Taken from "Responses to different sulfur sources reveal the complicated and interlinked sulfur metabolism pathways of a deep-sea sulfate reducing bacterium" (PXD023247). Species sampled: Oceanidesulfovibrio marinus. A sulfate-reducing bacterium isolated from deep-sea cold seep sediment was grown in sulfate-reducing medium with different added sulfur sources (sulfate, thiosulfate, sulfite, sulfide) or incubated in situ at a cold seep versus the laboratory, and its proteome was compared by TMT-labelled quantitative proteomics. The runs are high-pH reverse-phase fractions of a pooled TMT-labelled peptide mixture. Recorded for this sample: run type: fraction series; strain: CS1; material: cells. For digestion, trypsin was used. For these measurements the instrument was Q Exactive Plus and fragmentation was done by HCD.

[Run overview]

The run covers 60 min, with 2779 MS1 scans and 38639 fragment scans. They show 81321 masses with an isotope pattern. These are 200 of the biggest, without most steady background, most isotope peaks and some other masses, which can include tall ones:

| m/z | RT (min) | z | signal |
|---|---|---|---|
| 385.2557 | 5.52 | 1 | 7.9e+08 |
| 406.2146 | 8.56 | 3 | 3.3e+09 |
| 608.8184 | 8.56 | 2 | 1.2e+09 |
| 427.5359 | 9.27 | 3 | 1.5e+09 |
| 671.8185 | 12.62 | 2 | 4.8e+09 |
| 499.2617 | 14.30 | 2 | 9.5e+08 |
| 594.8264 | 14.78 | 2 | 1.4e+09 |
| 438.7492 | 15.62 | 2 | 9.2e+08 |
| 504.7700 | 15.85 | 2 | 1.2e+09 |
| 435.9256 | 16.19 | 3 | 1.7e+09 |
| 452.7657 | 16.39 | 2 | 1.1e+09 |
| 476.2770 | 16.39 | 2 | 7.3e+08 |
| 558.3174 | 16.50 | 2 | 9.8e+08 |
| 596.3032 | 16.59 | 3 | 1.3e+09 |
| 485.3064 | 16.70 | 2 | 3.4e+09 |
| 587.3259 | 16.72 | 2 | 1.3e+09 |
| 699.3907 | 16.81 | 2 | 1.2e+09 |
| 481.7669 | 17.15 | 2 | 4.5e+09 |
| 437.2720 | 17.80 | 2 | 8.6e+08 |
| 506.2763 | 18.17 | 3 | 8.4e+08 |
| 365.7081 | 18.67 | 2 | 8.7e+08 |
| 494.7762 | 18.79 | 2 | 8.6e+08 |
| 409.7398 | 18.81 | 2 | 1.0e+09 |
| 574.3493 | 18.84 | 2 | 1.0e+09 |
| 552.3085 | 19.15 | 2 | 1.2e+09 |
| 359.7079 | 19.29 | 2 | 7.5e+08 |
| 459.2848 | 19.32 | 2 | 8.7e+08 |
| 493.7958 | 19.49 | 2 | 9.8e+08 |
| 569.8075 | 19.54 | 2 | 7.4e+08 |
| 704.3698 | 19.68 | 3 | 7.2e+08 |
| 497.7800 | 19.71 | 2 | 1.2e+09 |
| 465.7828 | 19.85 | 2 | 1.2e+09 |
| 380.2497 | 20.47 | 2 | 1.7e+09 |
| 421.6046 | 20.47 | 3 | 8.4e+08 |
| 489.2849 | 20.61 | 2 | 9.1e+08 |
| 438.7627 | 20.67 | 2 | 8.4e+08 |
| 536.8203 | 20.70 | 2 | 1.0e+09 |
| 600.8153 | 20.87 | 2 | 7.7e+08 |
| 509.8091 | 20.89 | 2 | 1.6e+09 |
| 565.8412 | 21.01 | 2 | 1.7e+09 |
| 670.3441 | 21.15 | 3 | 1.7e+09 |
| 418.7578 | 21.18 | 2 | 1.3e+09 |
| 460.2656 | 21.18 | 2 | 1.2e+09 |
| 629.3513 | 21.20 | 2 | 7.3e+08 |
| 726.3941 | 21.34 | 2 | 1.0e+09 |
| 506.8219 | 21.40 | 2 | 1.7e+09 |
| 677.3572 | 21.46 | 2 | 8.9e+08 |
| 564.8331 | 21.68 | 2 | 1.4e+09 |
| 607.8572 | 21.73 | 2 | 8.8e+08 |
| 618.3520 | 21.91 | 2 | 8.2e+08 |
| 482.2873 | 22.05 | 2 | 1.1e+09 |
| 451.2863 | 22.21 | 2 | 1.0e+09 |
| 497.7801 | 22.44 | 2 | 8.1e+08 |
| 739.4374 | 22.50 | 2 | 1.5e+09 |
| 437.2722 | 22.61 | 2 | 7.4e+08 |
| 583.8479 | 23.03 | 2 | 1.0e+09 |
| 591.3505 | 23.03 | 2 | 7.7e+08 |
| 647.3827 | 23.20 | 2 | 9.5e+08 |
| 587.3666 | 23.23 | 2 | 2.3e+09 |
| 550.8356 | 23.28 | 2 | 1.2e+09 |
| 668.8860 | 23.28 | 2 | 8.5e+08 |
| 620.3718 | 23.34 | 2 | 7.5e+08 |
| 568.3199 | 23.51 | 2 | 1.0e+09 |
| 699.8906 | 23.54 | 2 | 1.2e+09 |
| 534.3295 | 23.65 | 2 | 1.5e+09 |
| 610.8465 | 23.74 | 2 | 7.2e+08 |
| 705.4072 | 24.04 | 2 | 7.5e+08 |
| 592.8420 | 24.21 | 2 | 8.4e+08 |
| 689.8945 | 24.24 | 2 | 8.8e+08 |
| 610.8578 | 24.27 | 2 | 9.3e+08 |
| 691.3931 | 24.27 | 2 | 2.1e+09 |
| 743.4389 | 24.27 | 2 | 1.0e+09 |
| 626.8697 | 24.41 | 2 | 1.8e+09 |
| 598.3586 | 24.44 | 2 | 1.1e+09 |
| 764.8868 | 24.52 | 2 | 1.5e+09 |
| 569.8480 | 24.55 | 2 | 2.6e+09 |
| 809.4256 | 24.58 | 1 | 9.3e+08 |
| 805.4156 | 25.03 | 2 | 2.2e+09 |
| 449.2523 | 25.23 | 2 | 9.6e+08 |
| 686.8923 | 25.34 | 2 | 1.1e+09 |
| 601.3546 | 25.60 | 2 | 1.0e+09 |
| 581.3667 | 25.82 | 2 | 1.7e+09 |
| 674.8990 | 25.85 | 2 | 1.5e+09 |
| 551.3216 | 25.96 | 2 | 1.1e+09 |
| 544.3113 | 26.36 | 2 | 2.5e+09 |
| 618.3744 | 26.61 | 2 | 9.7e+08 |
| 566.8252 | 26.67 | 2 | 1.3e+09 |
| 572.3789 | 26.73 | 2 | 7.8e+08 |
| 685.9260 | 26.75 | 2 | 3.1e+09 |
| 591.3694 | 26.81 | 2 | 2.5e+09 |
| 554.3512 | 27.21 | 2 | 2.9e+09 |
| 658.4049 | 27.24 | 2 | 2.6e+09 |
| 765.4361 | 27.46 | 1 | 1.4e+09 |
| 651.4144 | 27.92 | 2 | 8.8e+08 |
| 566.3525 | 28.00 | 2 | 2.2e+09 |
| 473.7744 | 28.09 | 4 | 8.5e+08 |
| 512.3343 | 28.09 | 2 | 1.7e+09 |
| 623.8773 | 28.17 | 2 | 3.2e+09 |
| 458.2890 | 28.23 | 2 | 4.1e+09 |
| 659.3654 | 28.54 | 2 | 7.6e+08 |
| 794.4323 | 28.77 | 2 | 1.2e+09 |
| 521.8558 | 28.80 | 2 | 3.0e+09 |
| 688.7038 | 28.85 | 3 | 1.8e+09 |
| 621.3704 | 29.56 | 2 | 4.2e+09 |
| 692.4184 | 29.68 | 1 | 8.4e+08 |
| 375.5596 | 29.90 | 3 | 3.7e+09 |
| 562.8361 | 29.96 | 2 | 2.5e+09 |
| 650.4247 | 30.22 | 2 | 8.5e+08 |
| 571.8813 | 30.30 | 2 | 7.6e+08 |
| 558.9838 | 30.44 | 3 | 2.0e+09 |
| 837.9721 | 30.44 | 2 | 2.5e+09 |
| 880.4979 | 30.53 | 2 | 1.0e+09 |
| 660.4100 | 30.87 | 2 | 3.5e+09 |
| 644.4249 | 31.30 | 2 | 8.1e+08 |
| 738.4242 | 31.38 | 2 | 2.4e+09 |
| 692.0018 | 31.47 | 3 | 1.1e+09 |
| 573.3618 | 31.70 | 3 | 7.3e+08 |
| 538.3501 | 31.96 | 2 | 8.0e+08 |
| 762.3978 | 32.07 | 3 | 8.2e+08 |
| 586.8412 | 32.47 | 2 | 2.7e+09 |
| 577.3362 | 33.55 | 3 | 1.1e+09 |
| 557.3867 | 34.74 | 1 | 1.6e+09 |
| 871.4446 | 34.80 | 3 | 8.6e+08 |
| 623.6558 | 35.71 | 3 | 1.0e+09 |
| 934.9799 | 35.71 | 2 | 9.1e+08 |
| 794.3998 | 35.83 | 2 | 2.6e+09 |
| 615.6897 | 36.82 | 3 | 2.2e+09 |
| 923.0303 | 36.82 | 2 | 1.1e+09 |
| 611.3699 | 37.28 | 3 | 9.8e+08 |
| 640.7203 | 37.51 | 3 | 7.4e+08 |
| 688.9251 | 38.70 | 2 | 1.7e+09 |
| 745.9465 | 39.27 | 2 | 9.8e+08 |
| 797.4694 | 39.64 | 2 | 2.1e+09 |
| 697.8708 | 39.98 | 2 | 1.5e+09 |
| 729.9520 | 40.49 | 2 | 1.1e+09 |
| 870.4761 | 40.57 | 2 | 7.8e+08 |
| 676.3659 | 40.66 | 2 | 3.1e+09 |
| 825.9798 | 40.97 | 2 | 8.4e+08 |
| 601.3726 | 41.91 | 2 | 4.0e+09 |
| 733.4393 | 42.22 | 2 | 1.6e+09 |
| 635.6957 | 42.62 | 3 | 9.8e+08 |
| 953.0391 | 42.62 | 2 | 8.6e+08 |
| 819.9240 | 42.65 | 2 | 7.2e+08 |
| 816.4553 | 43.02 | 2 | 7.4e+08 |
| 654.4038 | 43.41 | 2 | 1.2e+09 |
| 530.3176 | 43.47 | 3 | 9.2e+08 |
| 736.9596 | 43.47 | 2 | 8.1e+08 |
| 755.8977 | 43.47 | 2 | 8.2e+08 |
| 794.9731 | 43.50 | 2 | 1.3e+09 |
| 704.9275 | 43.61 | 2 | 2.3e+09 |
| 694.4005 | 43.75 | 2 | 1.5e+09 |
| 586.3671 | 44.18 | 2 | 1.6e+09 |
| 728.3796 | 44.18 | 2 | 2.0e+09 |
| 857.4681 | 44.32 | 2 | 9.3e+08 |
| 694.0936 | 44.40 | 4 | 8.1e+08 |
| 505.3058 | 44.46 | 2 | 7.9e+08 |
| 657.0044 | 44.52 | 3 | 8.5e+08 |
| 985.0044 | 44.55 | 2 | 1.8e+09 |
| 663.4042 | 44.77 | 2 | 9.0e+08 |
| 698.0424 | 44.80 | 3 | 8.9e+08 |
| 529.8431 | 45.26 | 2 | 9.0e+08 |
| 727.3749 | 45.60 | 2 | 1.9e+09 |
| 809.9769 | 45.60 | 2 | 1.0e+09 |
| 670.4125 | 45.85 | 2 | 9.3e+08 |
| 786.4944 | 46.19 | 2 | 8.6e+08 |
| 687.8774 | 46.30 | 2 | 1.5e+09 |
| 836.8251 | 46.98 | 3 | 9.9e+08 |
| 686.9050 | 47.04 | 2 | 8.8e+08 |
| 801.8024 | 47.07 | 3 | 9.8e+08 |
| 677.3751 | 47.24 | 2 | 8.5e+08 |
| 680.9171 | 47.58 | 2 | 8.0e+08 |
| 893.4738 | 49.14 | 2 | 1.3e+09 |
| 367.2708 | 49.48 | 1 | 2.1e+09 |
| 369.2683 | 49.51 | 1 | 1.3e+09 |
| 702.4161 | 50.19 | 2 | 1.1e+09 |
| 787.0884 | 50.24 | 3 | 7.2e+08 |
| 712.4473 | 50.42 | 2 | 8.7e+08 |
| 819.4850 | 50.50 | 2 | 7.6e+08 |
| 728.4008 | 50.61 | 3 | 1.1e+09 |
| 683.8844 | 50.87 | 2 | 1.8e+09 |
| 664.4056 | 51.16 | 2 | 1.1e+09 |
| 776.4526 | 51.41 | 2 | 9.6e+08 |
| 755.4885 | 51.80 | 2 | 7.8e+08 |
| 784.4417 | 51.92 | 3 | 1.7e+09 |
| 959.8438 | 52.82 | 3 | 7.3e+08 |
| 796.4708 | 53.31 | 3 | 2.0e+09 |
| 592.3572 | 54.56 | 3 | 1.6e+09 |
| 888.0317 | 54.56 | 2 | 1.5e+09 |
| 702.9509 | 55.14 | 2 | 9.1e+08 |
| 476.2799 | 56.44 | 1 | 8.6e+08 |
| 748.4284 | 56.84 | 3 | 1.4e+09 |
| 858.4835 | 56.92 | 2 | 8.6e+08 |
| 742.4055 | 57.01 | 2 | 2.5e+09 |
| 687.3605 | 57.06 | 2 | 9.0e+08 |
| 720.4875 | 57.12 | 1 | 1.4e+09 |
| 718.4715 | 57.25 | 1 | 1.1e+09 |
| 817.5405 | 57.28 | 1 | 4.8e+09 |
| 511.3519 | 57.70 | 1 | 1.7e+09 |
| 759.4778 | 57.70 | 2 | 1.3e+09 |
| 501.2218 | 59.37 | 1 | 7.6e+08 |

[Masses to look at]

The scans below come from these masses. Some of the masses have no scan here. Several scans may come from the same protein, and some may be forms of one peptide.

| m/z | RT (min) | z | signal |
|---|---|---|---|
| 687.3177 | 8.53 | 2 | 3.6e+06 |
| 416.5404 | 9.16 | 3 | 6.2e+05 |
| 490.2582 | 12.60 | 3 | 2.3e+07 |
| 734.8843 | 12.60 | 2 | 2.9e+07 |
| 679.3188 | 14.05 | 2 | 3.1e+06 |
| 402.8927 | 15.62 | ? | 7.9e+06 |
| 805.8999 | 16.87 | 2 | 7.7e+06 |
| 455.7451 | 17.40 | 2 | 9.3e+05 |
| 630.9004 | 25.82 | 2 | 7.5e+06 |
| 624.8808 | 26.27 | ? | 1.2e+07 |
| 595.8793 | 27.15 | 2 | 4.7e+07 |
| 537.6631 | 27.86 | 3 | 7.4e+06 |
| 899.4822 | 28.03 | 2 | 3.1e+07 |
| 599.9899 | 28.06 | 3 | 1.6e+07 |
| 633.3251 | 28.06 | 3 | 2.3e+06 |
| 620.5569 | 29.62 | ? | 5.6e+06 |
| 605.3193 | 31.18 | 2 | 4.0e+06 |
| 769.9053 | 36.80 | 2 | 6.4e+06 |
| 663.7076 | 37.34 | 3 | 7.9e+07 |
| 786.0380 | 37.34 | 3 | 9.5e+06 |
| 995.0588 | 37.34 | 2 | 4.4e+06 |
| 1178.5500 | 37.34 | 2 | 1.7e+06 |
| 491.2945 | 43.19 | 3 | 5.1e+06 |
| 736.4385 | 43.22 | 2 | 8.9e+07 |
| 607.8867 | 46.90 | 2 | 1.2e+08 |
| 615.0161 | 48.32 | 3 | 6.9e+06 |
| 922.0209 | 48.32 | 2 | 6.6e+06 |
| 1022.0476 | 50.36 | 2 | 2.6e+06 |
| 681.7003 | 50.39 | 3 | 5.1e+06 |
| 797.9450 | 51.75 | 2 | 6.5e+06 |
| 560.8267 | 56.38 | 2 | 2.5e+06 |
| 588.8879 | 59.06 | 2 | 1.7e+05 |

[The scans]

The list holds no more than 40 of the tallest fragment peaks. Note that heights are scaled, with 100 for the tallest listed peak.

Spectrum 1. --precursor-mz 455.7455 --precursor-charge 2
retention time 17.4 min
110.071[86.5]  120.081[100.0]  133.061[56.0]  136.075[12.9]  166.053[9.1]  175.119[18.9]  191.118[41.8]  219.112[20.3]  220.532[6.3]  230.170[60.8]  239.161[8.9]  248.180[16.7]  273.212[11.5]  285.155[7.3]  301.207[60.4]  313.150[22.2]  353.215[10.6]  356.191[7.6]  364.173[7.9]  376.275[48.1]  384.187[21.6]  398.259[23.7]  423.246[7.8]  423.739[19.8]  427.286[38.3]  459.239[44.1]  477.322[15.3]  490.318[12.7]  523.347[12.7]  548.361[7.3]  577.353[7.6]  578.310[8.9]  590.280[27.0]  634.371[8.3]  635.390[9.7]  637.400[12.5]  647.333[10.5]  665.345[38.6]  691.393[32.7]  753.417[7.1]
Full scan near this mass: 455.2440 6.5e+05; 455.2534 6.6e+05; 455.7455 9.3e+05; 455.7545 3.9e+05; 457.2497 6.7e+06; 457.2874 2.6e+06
Best candidate: [+229.1629]-AYGGSIN (95%)
Protein: Universal stress protein (DQK91_15410, A0A6P1ZFV4)
Fragment annotation: 133.06 (y1), 136.08 (immonium Y), 230.17 (intact tag), 273.21 (a1), 301.21 (b1), 578.31 (b4), 647.33 (b5-H2O), 665.35 (b5)

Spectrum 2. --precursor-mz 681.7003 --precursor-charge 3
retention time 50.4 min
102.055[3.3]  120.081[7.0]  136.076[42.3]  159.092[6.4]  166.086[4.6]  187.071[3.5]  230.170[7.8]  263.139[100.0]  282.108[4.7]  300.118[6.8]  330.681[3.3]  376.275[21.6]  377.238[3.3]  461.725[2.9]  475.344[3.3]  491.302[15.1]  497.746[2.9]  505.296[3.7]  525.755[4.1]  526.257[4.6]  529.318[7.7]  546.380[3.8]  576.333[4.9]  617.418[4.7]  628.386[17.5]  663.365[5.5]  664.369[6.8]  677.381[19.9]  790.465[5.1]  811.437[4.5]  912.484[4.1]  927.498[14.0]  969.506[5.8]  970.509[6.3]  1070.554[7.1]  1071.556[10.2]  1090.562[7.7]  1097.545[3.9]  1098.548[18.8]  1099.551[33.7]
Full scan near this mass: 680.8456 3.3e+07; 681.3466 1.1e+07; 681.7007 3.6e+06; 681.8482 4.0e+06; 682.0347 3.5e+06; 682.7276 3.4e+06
Best candidate: [+229.1629]-AIDVPSDYYLWDK[+229.1629] (99%)
Protein: Universal stress protein (DQK91_15410, A0A6P1ZFV4)
Fragment annotation: 136.08 (immonium Y), 159.09 (immonium W), 230.17 (intact tag), 282.11 (internal-PSD-H2O), 300.12 (internal-PSD), 330.68 (y3-NH3^2), 376.28 (y1), 491.30 (y2), 529.32 (b3), 628.39 (b4), 677.38 (y3), 790.47 (y4), 927.50 (b7), 1090.56 (b8)

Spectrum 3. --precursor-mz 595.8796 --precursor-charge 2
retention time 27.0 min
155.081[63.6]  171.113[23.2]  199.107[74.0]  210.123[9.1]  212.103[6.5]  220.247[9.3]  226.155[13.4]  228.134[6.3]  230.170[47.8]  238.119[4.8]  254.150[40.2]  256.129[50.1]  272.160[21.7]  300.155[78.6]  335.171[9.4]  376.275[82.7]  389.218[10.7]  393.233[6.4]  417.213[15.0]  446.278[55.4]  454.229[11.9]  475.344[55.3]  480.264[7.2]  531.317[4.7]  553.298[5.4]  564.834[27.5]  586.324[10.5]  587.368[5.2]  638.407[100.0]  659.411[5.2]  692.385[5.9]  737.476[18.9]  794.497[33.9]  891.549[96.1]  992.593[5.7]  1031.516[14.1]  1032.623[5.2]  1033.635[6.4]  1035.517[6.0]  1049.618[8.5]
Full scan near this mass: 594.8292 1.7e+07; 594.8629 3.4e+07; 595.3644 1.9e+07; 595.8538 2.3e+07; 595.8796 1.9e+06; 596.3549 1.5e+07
Best candidate: [+229.1629]-ANSISLK[+229.1629] (60%)
Protein: Uncharacterized protein (E8L03_19445, A0ABX6NJX2), if the peptide is right
Fragment annotation: 230.17 (intact tag), 376.28 (y1), 587.37 (precursor-NH3^2)

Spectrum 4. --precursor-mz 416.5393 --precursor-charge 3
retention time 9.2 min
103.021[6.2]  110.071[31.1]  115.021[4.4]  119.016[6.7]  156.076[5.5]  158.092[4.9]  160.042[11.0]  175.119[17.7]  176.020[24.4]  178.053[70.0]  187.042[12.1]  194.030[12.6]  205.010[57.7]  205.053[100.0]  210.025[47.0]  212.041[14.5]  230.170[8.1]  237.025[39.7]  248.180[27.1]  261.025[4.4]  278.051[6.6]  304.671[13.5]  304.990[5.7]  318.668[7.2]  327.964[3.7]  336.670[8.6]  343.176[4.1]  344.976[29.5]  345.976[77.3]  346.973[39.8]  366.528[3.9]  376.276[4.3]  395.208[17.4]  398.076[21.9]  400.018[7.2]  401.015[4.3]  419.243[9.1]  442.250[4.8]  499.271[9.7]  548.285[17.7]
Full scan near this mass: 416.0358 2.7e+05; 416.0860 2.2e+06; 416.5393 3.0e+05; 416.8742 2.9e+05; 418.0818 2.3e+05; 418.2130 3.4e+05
Best candidate: [+229.1629]-M[+15.9949]EGHEIMR (90%)
Protein: Serine/threonine-protein phosphatase (DQK91_09485, A0A6P1ZGJ1)
Fragment annotation: 110.07 (immonium H), 158.09 (y1-NH3), 175.12 (y1), 230.17 (intact tag), 343.18 (y5^2), 395.21 (precursor-CH4SO^3), 419.24 (y3), 442.25 (b2-CH4SO), 499.27 (b3-CH4SO), 548.29 (y4)

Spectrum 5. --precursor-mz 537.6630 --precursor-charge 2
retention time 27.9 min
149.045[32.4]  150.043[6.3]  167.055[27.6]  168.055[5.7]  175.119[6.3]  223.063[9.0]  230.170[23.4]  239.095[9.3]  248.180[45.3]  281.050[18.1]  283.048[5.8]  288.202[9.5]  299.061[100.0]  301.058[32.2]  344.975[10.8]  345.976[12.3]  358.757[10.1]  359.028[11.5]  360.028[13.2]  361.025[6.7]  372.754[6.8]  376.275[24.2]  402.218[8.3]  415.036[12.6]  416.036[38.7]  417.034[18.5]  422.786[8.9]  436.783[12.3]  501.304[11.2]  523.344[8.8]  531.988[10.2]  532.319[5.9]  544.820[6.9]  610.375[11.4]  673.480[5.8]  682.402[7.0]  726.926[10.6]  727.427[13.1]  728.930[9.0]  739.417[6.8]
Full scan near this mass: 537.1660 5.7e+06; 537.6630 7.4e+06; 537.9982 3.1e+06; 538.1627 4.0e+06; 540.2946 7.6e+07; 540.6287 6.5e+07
Best candidate: unknown

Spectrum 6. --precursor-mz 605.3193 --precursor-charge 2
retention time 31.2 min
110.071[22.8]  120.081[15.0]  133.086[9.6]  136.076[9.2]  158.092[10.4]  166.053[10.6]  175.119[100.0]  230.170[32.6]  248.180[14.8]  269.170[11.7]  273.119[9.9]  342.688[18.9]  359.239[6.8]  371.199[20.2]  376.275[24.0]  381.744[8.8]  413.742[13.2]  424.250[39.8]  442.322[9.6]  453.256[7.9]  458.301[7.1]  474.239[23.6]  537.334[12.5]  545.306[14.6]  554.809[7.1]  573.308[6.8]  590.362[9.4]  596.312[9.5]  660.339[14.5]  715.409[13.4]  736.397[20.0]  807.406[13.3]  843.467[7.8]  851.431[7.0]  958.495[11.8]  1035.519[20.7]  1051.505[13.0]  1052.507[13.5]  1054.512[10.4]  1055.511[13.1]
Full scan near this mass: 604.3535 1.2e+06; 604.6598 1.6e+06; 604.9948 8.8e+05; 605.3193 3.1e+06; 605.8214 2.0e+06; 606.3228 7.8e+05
Best candidate: [+229.1629]-EDVSFLDR (99%)
Protein: Cyclic nucleotide-binding protein (DQK91_15115, A0A6P1ZHI2)
Fragment annotation: 120.08 (immonium F), 158.09 (y1-NH3), 175.12 (y1), 230.17 (intact tag), 273.12 (y2-NH3), 474.24 (b2), 573.31 (b3), 596.31 (precursor-H2O^2), 660.34 (b4), 736.40 (y6), 807.41 (b5), 851.43 (y7), 1035.52 (b7)

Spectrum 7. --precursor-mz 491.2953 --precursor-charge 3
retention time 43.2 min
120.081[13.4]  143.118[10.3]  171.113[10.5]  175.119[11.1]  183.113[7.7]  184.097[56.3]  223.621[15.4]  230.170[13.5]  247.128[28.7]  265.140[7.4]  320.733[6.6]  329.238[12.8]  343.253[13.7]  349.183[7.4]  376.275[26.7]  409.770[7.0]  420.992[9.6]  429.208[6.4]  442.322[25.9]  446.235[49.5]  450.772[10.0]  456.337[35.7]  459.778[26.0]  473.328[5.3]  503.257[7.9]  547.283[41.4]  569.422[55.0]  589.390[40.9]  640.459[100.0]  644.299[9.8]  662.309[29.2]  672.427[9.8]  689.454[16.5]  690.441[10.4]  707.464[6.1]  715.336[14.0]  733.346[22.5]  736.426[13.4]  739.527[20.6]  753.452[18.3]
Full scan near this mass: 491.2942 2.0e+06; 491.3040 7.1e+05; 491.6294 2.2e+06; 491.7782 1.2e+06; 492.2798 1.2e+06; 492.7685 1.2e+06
Best candidate: [+229.1629]-LLIAVADTPSSR (99%)
Protein: Universal stress protein (DQK91_15410, A0A6P1ZFV4)
Fragment annotation: 143.12 (internal-AV-CO), 171.11 (internal-AV), 175.12 (y1), 223.62 (y4^2), 230.17 (intact tag), 265.14 (y5-H2O^2), 343.25 (b1), 349.18 (y3), 429.21 (y4-NH3), 446.24 (y4), 456.34 (b2), 547.28 (y5), 569.42 (b3), 640.46 (b4), 644.30 (y6-H2O), 662.31 (y6), 715.34 (y7-H2O), 733.35 (y7), 739.53 (b5)

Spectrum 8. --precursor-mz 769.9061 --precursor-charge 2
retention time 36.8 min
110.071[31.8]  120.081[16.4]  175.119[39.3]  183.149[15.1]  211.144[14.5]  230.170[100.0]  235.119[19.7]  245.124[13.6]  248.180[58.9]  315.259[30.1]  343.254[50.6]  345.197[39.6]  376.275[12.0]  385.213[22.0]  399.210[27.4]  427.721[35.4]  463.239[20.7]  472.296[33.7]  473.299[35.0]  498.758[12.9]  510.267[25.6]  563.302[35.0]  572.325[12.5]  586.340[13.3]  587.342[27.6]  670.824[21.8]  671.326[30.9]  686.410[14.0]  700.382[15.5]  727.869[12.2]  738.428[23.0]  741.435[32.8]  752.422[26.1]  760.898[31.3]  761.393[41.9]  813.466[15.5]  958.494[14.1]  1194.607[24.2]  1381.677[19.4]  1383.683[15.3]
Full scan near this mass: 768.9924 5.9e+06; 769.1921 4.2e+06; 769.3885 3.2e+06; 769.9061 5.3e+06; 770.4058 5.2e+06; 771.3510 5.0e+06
Best candidate: [+229.1629]-DLNQLSETFSR (99%)
Protein: Cyclic nucleotide-binding protein (DQK91_15115, A0A6P1ZHI2)
Fragment annotation: 120.08 (immonium F), 175.12 (y1), 230.17 (intact tag), 245.12 (y2-NH3), 345.20 (b1), 510.27 (y4), 572.33 (b3), 700.38 (b4), 760.90 (precursor-H2O^2), 761.39 (precursor-NH3^2), 813.47 (b5), 1194.61 (y10)

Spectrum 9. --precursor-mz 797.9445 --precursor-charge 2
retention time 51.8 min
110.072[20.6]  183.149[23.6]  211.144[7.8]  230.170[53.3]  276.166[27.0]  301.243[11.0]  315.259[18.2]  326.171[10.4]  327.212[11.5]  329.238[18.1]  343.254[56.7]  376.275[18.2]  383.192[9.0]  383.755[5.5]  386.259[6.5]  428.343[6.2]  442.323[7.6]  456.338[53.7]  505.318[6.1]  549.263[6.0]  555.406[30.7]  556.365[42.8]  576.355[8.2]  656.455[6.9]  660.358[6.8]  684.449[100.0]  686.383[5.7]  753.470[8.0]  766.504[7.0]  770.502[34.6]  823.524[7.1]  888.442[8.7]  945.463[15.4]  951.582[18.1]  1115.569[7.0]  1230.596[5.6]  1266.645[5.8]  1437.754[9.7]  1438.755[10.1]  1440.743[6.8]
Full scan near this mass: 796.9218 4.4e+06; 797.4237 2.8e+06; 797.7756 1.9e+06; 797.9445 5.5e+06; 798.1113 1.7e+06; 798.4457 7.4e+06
Best candidate: [+229.1629]-VGWNWFAEK[+229.1629] (90%)
Protein: Tripartite tricarboxylate transporter substrate binding protein (DQK91_05190, A0A6P1ZKE3)
Fragment annotation: 230.17 (intact tag), 301.24 (a1), 329.24 (b1), 376.28 (y1), 386.26 (b2), 505.32 (y2), 576.36 (y3), 686.38 (b4), 1266.65 (y8)

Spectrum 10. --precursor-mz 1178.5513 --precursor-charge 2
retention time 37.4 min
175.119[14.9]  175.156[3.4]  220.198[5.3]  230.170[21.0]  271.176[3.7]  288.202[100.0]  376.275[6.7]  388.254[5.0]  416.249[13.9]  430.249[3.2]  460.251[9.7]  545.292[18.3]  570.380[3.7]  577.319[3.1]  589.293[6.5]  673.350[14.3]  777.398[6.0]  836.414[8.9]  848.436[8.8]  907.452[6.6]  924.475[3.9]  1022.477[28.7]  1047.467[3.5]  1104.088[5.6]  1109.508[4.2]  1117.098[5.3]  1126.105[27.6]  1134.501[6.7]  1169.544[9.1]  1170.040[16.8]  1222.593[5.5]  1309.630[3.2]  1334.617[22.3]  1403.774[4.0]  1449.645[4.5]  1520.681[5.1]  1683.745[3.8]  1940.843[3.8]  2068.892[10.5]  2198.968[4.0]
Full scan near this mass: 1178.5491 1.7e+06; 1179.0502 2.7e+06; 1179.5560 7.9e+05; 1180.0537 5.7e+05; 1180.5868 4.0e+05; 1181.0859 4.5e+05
Best candidate: [+229.1629]-WEQYADSLSSNQEEGDLR (99%)
Protein: Uncharacterized protein (DQK91_14595, A0A6P1ZHZ6)
Fragment annotation: 175.12 (y1), 230.17 (intact tag), 271.18 (y2-NH3), 288.20 (y2), 388.25 (a1), 416.25 (b1), 460.25 (y4), 545.29 (b2), 589.29 (y5), 673.35 (b3), 836.41 (b4), 907.45 (b5), 1022.48 (b6), 1047.47 (y9), 1109.51 (b7), 1134.50 (y10), 1169.54 (precursor-H2O^2), 1170.04 (precursor-NH3^2), 1222.59 (b8), 1309.63 (b9), 1334.62 (y12), 1449.65 (y13), 1520.68 (y14), 1683.75 (y15), 1940.84 (y17), 2068.89 (b16)

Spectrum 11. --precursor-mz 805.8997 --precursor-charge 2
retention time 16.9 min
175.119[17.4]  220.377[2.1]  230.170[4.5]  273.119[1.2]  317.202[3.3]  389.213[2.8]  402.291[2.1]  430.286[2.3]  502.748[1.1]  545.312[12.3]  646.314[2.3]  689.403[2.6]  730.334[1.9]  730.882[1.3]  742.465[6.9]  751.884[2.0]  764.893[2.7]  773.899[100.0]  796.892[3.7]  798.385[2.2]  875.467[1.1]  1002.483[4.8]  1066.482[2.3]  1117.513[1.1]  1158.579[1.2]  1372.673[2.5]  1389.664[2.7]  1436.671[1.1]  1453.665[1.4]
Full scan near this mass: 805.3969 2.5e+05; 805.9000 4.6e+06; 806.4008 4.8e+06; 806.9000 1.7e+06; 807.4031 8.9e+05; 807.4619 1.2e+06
Best candidate: none found

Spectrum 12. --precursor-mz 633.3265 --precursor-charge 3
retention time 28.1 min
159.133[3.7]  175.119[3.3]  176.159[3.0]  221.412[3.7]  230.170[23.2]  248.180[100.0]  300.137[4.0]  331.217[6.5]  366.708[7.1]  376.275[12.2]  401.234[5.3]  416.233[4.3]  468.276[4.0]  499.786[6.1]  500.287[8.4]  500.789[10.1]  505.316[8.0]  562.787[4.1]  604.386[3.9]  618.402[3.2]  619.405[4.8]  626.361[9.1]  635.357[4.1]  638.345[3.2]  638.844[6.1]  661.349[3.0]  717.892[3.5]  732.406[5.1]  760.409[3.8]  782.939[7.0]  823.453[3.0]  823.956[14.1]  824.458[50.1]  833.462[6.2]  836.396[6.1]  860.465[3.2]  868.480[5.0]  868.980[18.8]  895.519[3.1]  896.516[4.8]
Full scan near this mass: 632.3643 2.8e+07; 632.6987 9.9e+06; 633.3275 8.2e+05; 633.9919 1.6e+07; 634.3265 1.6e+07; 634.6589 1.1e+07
Best candidate: no peptide assigned

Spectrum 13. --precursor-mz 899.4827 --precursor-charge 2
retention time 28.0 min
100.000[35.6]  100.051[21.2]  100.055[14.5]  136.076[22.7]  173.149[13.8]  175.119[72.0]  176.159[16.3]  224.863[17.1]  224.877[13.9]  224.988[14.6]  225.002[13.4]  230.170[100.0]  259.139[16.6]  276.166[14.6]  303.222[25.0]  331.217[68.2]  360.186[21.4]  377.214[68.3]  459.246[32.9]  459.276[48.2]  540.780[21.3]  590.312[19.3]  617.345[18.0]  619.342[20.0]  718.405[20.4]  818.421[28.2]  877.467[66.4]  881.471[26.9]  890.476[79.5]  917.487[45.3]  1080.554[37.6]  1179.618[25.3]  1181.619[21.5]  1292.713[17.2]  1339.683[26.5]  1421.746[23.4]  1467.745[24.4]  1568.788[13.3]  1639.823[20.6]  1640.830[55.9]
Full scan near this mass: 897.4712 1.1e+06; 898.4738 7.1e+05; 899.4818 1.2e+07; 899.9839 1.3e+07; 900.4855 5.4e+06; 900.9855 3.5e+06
Best candidate: [+229.1629]-TQGTSNVYVLETTR (99%)
Protein: Uncharacterized protein (E8L03_19445, A0ABX6NJX2)
Fragment annotation: 136.08 (immonium Y), 175.12 (y1), 230.17 (intact tag), 259.14 (y2-NH3), 276.17 (y2), 303.22 (a1), 331.22 (b1), 360.19 (y3-NH3), 377.21 (y3), 459.28 (b2), 617.35 (b4), 619.34 (y5), 718.41 (y6), 818.42 (b6), 881.47 (y7), 890.48 (precursor-H2O^2), 917.49 (b7), 1080.55 (b8), 1179.62 (b9), 1181.62 (y10), 1292.71 (b10), 1339.68 (y12), 1421.75 (b11), 1467.75 (y13)

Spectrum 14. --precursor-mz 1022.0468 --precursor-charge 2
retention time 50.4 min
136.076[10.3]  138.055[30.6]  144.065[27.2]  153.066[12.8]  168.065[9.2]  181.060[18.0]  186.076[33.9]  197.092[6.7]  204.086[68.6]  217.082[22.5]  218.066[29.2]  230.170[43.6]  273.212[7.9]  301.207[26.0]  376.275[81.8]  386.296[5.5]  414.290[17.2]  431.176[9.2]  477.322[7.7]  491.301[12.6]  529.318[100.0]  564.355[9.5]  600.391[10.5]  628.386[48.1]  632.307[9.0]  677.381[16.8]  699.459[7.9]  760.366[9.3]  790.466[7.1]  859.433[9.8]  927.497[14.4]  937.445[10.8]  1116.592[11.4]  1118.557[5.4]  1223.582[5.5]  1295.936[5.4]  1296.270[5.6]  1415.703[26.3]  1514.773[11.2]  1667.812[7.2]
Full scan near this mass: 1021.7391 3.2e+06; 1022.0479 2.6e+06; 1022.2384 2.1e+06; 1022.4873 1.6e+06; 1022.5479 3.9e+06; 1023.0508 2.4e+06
The same neutral mass as scan 2, at another charge and at about the same time. Recurring here: scan 2's b3, b4, b7, y1, y2, y3 and y4.
Best candidate: [+229.1629]-AIDVPSDYYLWDK[+229.1629] (99%)
Protein: Universal stress protein (DQK91_15410, A0A6P1ZFV4)
Fragment annotation: 136.08 (immonium Y), 230.17 (intact tag), 273.21 (a1), 301.21 (b1), 376.28 (y1), 386.30 (a2), 414.29 (b2), 491.30 (y2), 529.32 (b3), 600.39 (a4), 628.39 (b4), 677.38 (y3), 790.47 (y4), 927.50 (b7), 1116.59 (y6), 1415.70 (y9), 1514.77 (y10), 1667.81 (b12)

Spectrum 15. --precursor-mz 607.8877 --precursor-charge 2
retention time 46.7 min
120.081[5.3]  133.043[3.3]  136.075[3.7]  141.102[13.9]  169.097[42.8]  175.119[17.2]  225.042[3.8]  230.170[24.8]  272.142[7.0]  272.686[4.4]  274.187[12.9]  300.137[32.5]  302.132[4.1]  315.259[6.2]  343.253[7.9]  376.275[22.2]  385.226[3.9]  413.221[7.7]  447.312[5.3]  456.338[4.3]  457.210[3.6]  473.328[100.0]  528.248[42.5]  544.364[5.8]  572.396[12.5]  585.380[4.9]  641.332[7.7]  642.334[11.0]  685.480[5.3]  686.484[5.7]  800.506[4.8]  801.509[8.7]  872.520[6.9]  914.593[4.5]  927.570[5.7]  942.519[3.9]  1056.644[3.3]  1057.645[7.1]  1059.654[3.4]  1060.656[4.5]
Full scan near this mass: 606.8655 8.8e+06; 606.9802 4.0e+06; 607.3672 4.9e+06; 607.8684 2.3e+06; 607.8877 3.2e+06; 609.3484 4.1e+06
Best candidate: [+229.1629]-ILELTGAIR (70%)
Protein: Uncharacterized protein (E8L03_19445, A0ABX6NJX2), if the peptide is right
Fragment annotation: 175.12 (y1), 230.17 (intact tag), 315.26 (a1), 343.25 (b1), 456.34 (b2), 585.38 (b3), 872.52 (y8), 927.57 (b7)

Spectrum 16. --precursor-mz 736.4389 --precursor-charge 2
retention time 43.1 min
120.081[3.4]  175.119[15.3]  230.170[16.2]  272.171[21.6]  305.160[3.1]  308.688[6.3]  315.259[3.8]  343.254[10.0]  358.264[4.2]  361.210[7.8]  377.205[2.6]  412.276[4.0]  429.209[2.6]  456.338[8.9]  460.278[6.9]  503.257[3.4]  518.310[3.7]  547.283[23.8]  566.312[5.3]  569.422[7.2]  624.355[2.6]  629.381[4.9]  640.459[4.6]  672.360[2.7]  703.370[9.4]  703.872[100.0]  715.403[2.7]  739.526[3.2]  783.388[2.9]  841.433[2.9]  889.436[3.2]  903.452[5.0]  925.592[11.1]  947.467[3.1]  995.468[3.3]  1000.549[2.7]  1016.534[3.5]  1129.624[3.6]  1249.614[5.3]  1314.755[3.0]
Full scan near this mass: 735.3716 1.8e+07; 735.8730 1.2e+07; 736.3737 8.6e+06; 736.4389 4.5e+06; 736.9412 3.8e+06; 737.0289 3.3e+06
Same neutral mass as scan 7, in a different charge state and at about the same time. The peaks in common include scan 7's b1, b2, b3, b4, b5, y1 and y5.
Best candidate: [+229.1629]-LLIAVADTPSSR (99%)
Protein: Universal stress protein (DQK91_15410, A0A6P1ZFV4)
Fragment annotation: 175.12 (y1), 230.17 (intact tag), 315.26 (a1), 343.25 (b1), 429.21 (y4-NH3), 456.34 (b2), 547.28 (y5), 569.42 (b3), 640.46 (b4), 739.53 (b5), 903.45 (y9), 925.59 (b7), 1016.53 (y10), 1129.62 (y11)

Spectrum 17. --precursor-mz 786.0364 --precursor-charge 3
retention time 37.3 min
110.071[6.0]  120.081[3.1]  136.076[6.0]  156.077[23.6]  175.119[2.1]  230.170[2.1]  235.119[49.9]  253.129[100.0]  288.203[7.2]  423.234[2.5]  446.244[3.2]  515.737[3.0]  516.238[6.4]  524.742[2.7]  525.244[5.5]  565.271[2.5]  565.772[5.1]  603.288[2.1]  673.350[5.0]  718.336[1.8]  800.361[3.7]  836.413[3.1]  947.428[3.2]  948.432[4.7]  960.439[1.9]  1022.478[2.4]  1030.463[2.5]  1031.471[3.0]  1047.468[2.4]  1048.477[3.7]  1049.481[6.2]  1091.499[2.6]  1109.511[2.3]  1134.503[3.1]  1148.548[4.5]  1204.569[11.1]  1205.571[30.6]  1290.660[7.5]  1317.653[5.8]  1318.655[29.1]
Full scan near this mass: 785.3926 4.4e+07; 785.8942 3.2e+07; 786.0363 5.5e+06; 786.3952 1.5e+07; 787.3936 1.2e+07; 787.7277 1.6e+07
Same neutral mass as scan 10, at another charge and at about the same time. The peaks in common include scan 10's b3, b4, b6, b7, y1, y2, y9 and y10.
Best candidate: [+229.1629]-WEQYADSLSSNQEEGDLR (99%)
Protein: Uncharacterized protein (DQK91_14595, A0A6P1ZHZ6)
Fragment annotation: 136.08 (immonium Y), 175.12 (y1), 230.17 (intact tag), 288.20 (y2), 673.35 (b3), 718.34 (y6), 836.41 (b4), 960.44 (y8), 1022.48 (b6), 1047.47 (y9), 1091.50 (b7-H2O), 1109.51 (b7), 1134.50 (y10), 1205.57 (b8-NH3)

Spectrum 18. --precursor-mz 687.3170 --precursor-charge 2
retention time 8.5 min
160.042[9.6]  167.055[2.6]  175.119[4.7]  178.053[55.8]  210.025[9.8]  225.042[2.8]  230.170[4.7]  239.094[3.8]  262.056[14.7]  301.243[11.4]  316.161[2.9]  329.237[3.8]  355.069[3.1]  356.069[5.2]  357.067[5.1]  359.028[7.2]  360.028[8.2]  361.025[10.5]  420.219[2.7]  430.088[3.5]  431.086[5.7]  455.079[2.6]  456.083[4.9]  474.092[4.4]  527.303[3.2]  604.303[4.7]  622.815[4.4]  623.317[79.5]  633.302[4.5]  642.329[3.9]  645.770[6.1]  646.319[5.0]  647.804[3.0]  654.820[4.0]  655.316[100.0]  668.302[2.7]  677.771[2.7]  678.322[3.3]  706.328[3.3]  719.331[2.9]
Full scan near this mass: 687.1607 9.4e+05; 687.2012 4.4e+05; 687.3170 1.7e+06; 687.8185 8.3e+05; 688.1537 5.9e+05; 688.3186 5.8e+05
Best candidate: [+229.1629]-VM[+15.9949]DDM[+15.9949]TSTGR (90%)
Protein: Universal stress protein (DQK91_15410, A0A6P1ZFV4)
Fragment annotation: 175.12 (y1), 230.17 (intact tag), 301.24 (a1), 316.16 (y3-NH3), 329.24 (b1), 420.22 (y4), 527.30 (b3-CH4SO), 604.30 (y6-CH4SO), 642.33 (b4-CH4SO), 655.32 (precursor-CH4SO^2), 668.30 (y6), 706.33 (b4), 719.33 (y7-CH4SO)

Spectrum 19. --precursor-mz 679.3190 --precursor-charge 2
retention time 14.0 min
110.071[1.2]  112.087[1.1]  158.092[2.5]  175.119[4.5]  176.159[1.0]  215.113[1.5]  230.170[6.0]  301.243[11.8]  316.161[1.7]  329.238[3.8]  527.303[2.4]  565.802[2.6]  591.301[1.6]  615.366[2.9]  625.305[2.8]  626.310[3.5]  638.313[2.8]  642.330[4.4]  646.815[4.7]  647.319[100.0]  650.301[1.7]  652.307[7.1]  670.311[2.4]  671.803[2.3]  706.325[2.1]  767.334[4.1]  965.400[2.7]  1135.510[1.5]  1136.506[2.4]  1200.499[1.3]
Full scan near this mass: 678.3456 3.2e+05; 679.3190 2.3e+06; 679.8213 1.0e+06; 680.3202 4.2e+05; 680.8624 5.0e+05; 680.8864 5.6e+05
Against scan 18, this peptide measures about 16.00 Da lighter. The peaks in common include scan 18's b1, b4 and y1. Moved by the same mass: scan 18's y6 to 652.31.
Best candidate: [+229.1629]-VM[+15.9949]DDMTSTGR (90%)
Protein: Universal stress protein (DQK91_15410, A0A6P1ZFV4)
Fragment annotation: 112.09 (immonium R-NH3), 158.09 (y1-NH3), 175.12 (y1), 215.11 (y2-NH3), 230.17 (intact tag), 301.24 (a1), 316.16 (y3-NH3), 329.24 (b1), 527.30 (b3-CH4SO), 591.30 (b3), 642.33 (b4-CH4SO), 647.32 (precursor-CH4SO^2), 652.31 (y6), 670.31 (precursor-H2O^2), 706.33 (b4), 767.33 (y7), 965.40 (y9-CH4SO)

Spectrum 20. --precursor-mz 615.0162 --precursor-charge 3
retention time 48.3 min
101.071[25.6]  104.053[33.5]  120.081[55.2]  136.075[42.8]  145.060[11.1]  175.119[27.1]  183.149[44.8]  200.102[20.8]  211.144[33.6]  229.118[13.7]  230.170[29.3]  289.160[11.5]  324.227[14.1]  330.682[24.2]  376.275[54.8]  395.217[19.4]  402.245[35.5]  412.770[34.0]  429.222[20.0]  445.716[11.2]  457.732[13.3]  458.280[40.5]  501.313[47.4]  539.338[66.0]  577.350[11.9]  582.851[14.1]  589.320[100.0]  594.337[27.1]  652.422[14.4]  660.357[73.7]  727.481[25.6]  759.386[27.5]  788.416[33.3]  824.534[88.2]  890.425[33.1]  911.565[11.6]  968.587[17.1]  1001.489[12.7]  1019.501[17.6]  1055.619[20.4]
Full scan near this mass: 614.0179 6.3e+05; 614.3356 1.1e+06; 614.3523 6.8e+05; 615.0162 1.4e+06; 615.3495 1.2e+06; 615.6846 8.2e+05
Best candidate: [+229.1629]-DLMAQSGSPLLVLNR (99%)
Protein: Tripartite tricarboxylate transporter substrate binding protein (DQK91_05190, A0A6P1ZKE3)
Fragment annotation: 101.07 (immonium Q), 104.05 (immonium M), 145.06 (internal-SG), 175.12 (y1), 183.15 (internal-PL-CO), 200.10 (internal-AQ), 211.14 (internal-PL), 230.17 (intact tag), 289.16 (y2), 324.23 (internal-PLL), 402.25 (y3), 412.77 (y7^2), 458.28 (b2), 501.31 (y4), 589.32 (b3), 660.36 (b4), 727.48 (y6), 788.42 (b5), 824.53 (y7), 911.57 (y8), 968.59 (y9), 1001.49 (b8-H2O), 1019.50 (b8), 1055.62 (y10)

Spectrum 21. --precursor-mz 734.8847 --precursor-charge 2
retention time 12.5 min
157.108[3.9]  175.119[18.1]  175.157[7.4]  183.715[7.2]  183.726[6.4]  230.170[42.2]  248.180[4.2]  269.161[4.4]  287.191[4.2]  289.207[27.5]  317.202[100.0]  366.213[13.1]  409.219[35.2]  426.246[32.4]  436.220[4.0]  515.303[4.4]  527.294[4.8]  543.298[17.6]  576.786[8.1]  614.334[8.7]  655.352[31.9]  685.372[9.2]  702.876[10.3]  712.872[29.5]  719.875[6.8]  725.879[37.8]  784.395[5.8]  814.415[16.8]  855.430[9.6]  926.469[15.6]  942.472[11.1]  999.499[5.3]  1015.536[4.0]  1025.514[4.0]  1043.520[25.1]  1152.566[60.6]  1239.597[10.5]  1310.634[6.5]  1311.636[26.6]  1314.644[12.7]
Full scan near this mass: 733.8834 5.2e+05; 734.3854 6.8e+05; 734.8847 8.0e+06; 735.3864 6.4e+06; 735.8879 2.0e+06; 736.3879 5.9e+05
Best candidate: [+229.1629]-SPEAAEGATPPGR (99%)
Protein: Uncharacterized protein (DQK91_14595, A0A6P1ZHZ6)
Fragment annotation: 157.11 (y1-H2O), 175.12 (y1), 230.17 (intact tag), 289.21 (a1), 317.20 (b1), 409.22 (y4-NH3), 426.25 (y4), 515.30 (a3), 527.29 (y5), 543.30 (b3), 576.79 (y12^2), 614.33 (b4), 655.35 (y7), 685.37 (b5), 725.88 (precursor-H2O^2), 784.40 (y8), 814.42 (b6), 855.43 (y9), 926.47 (y10), 942.47 (b8), 1025.51 (b9-H2O), 1043.52 (b9), 1152.57 (y12)

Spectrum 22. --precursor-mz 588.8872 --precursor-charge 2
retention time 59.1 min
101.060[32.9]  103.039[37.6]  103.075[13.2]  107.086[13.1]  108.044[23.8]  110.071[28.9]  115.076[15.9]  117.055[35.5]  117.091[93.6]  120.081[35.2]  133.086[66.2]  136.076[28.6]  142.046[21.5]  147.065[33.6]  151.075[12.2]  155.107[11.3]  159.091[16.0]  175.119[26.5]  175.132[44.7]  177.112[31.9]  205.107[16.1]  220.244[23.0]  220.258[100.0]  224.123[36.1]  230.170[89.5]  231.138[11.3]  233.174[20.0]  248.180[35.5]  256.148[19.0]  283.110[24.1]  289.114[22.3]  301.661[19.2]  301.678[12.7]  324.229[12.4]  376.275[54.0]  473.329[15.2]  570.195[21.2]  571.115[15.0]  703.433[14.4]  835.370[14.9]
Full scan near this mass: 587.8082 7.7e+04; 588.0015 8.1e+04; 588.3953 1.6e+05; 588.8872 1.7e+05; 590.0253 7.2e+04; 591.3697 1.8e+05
Best candidate: no confident match

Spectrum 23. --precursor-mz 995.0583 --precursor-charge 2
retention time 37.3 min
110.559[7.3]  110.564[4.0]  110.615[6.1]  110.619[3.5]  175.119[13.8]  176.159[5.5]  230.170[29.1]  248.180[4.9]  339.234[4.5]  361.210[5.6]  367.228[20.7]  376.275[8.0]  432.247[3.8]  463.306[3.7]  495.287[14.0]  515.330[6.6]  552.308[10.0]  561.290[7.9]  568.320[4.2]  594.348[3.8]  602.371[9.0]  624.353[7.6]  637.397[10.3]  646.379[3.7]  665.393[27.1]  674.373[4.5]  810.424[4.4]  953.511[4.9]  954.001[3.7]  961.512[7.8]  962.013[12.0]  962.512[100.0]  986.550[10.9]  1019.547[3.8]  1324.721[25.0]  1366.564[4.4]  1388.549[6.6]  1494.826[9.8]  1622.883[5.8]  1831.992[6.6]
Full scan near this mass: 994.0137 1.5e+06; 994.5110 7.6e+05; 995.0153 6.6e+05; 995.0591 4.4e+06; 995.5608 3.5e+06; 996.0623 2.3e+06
Best candidate: [+229.1629]-HQGLPQEVLNENLLR (99%)
Protein: Alpha-S1-casein (CSN1S1, P02662, Bos taurus), a common contaminant
Fragment annotation: 175.12 (y1), 230.17 (intact tag), 339.23 (a1), 367.23 (b1), 495.29 (b2), 515.33 (y4), 552.31 (b3), 637.40 (a4), 665.39 (b4), 986.55 (precursor-NH3^2), 1019.55 (b7), 1324.72 (y11), 1494.83 (y13), 1622.88 (y14)
Likely interfering peptide: [+229.1629]-MAEIM[+15.9949]GANISEMSK[+229.1629] [z=2] - 376.28 (y1), 432.25 (b2), 463.31 (y2), 561.29 (b3), 594.35 (y3), 674.37 (b4), 810.42 (y5)

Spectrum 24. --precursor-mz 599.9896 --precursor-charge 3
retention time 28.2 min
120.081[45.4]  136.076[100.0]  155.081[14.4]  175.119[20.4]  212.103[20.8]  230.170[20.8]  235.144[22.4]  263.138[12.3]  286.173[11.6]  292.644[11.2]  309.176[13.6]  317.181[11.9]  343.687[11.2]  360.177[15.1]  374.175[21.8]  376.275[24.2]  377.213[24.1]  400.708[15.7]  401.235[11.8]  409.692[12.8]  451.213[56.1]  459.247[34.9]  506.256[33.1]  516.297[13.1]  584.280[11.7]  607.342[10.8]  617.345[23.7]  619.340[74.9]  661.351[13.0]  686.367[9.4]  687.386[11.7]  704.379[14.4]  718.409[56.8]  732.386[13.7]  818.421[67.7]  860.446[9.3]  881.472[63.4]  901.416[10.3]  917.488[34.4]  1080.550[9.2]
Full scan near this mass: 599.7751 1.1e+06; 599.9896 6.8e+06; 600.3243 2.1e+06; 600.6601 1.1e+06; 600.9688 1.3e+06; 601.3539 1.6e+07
Same neutral mass as scan 13, at another charge and at about the same time. Shared peaks include scan 13's b6, b7, b8, y1, y3, y5, y6 and y7.
Best candidate: [+229.1629]-TQGTSNVYVLETTR (99%)
Protein: Uncharacterized protein (E8L03_19445, A0ABX6NJX2)
Fragment annotation: 136.08 (immonium Y), 175.12 (y1), 230.17 (intact tag), 235.14 (internal-VY-CO), 263.14 (internal-VY), 377.21 (y3), 506.26 (y4), 516.30 (b3), 617.35 (b4), 619.34 (y5), 686.37 (b5-H2O), 704.38 (b5), 718.41 (y6), 818.42 (b6), 881.47 (y7), 917.49 (b7), 1080.55 (b8)

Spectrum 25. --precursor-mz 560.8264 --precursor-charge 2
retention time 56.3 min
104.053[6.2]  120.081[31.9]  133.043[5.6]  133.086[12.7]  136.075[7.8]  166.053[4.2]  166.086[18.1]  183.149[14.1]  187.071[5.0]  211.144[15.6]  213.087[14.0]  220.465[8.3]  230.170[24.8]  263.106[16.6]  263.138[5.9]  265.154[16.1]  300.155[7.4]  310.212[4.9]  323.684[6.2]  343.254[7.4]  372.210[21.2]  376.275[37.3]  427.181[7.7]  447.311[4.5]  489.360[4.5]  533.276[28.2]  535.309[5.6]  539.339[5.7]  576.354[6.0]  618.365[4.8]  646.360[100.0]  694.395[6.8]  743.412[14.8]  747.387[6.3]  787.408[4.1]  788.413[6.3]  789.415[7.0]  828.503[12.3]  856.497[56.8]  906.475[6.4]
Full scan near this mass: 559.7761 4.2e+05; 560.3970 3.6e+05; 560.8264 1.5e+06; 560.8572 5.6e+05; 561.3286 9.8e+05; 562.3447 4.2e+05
Best candidate: [+229.1629]-SSELPLVF (99%)
Protein: MinD/ParA family protein (E8L03_12470, A0ABX6NI05)
Fragment annotation: 120.08 (immonium F), 166.09 (y1), 183.15 (internal-LP-CO), 211.14 (internal-LP), 230.17 (intact tag), 265.15 (y2), 310.21 (internal-PLV), 533.28 (b3), 618.37 (a4), 646.36 (b4), 743.41 (b5), 828.50 (a6), 856.50 (b6)

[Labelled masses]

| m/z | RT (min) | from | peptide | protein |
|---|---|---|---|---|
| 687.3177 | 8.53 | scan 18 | [+229.1629]-VM[+15.9949]DDM[+15.9949]TSTGR | Universal stress protein (A0A6P1ZFV4) |
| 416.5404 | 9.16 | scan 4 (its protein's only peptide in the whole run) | [+229.1629]-M[+15.9949]EGHEIMR | Serine/threonine-protein phosphatase (A0A6P1ZGJ1) (rests on one peptide) |
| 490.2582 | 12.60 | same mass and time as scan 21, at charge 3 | [+229.1629]-SPEAAEGATPPGR | Uncharacterized protein (A0A6P1ZHZ6) |
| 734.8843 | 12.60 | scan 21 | [+229.1629]-SPEAAEGATPPGR | Uncharacterized protein (A0A6P1ZHZ6) |
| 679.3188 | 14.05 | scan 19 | [+229.1629]-VM[+15.9949]DDMTSTGR | Universal stress protein (A0A6P1ZFV4) |
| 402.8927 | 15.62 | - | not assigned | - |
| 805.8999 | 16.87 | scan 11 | not assigned | - |
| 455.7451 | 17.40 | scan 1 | [+229.1629]-AYGGSIN | Universal stress protein (A0A6P1ZFV4) |
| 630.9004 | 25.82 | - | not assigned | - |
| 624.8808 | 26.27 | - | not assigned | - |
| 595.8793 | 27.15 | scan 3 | [+229.1629]-ANSISLK[+229.1629] (uncertain) | Uncharacterized protein (A0ABX6NJX2), if the peptide is right |
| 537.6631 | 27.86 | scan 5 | not assigned | - |
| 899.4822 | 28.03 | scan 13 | [+229.1629]-TQGTSNVYVLETTR | Uncharacterized protein (A0ABX6NJX2) |
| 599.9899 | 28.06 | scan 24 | [+229.1629]-TQGTSNVYVLETTR | Uncharacterized protein (A0ABX6NJX2) |
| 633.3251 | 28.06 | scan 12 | not assigned | - |
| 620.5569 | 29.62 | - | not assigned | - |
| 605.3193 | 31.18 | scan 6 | [+229.1629]-EDVSFLDR | Cyclic nucleotide-binding protein (A0A6P1ZHI2) |
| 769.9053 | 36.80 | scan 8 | [+229.1629]-DLNQLSETFSR | Cyclic nucleotide-binding protein (A0A6P1ZHI2) |
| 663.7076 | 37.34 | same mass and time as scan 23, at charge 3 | [+229.1629]-HQGLPQEVLNENLLR | CSN1S1 of Bos taurus, a contaminant |
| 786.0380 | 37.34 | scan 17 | [+229.1629]-WEQYADSLSSNQEEGDLR | Uncharacterized protein (A0A6P1ZHZ6) |
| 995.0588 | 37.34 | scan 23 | [+229.1629]-HQGLPQEVLNENLLR | CSN1S1 of Bos taurus, a contaminant |
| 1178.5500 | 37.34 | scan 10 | [+229.1629]-WEQYADSLSSNQEEGDLR | Uncharacterized protein (A0A6P1ZHZ6) |
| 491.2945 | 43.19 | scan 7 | [+229.1629]-LLIAVADTPSSR | Universal stress protein (A0A6P1ZFV4) |
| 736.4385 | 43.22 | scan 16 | [+229.1629]-LLIAVADTPSSR | Universal stress protein (A0A6P1ZFV4) |
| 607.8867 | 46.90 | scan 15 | [+229.1629]-ILELTGAIR (uncertain) | Uncharacterized protein (A0ABX6NJX2), if the peptide is right |
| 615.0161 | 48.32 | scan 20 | [+229.1629]-DLMAQSGSPLLVLNR | Tripartite tricarboxylate transporter substrate binding protein (A0A6P1ZKE3) |
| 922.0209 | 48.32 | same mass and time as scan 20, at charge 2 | [+229.1629]-DLMAQSGSPLLVLNR | Tripartite tricarboxylate transporter substrate binding protein (A0A6P1ZKE3) |
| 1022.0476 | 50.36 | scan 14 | [+229.1629]-AIDVPSDYYLWDK[+229.1629] | Universal stress protein (A0A6P1ZFV4) |
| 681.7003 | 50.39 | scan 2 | [+229.1629]-AIDVPSDYYLWDK[+229.1629] | Universal stress protein (A0A6P1ZFV4) |
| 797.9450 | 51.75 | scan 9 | [+229.1629]-VGWNWFAEK[+229.1629] | Tripartite tricarboxylate transporter substrate binding protein (A0A6P1ZKE3) |
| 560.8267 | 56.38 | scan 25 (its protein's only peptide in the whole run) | [+229.1629]-SSELPLVF | MinD/ParA family protein (A0ABX6NI05) (rests on one peptide) |
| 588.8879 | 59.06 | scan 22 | not assigned | - |

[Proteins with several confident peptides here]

- Scans 1, 2, 7, 14, 16, 18 and 19: 4 peptides of Universal stress protein (DQK91_15410, A0A6P1ZFV4). These scans cover residues 8-19, 175-181 and 185-207 of its 283 residues.
- Scans 6 and 8: 2 peptides of Cyclic nucleotide-binding protein (DQK91_15115, A0A6P1ZHI2). These scans cover residues 27-34 and 721-731 of its 785 residues.
- Scans 9 and 20: 2 peptides of Tripartite tricarboxylate transporter substrate binding protein (DQK91_05190, A0A6P1ZKE3). These scans cover residues 76-84 and 284-298 of its 321 residues.
- Scans 10, 17 and 21: 2 peptides of Uncharacterized protein (DQK91_14595, A0A6P1ZHZ6). These scans cover residues 42-54 and 93-110 of its 164 residues.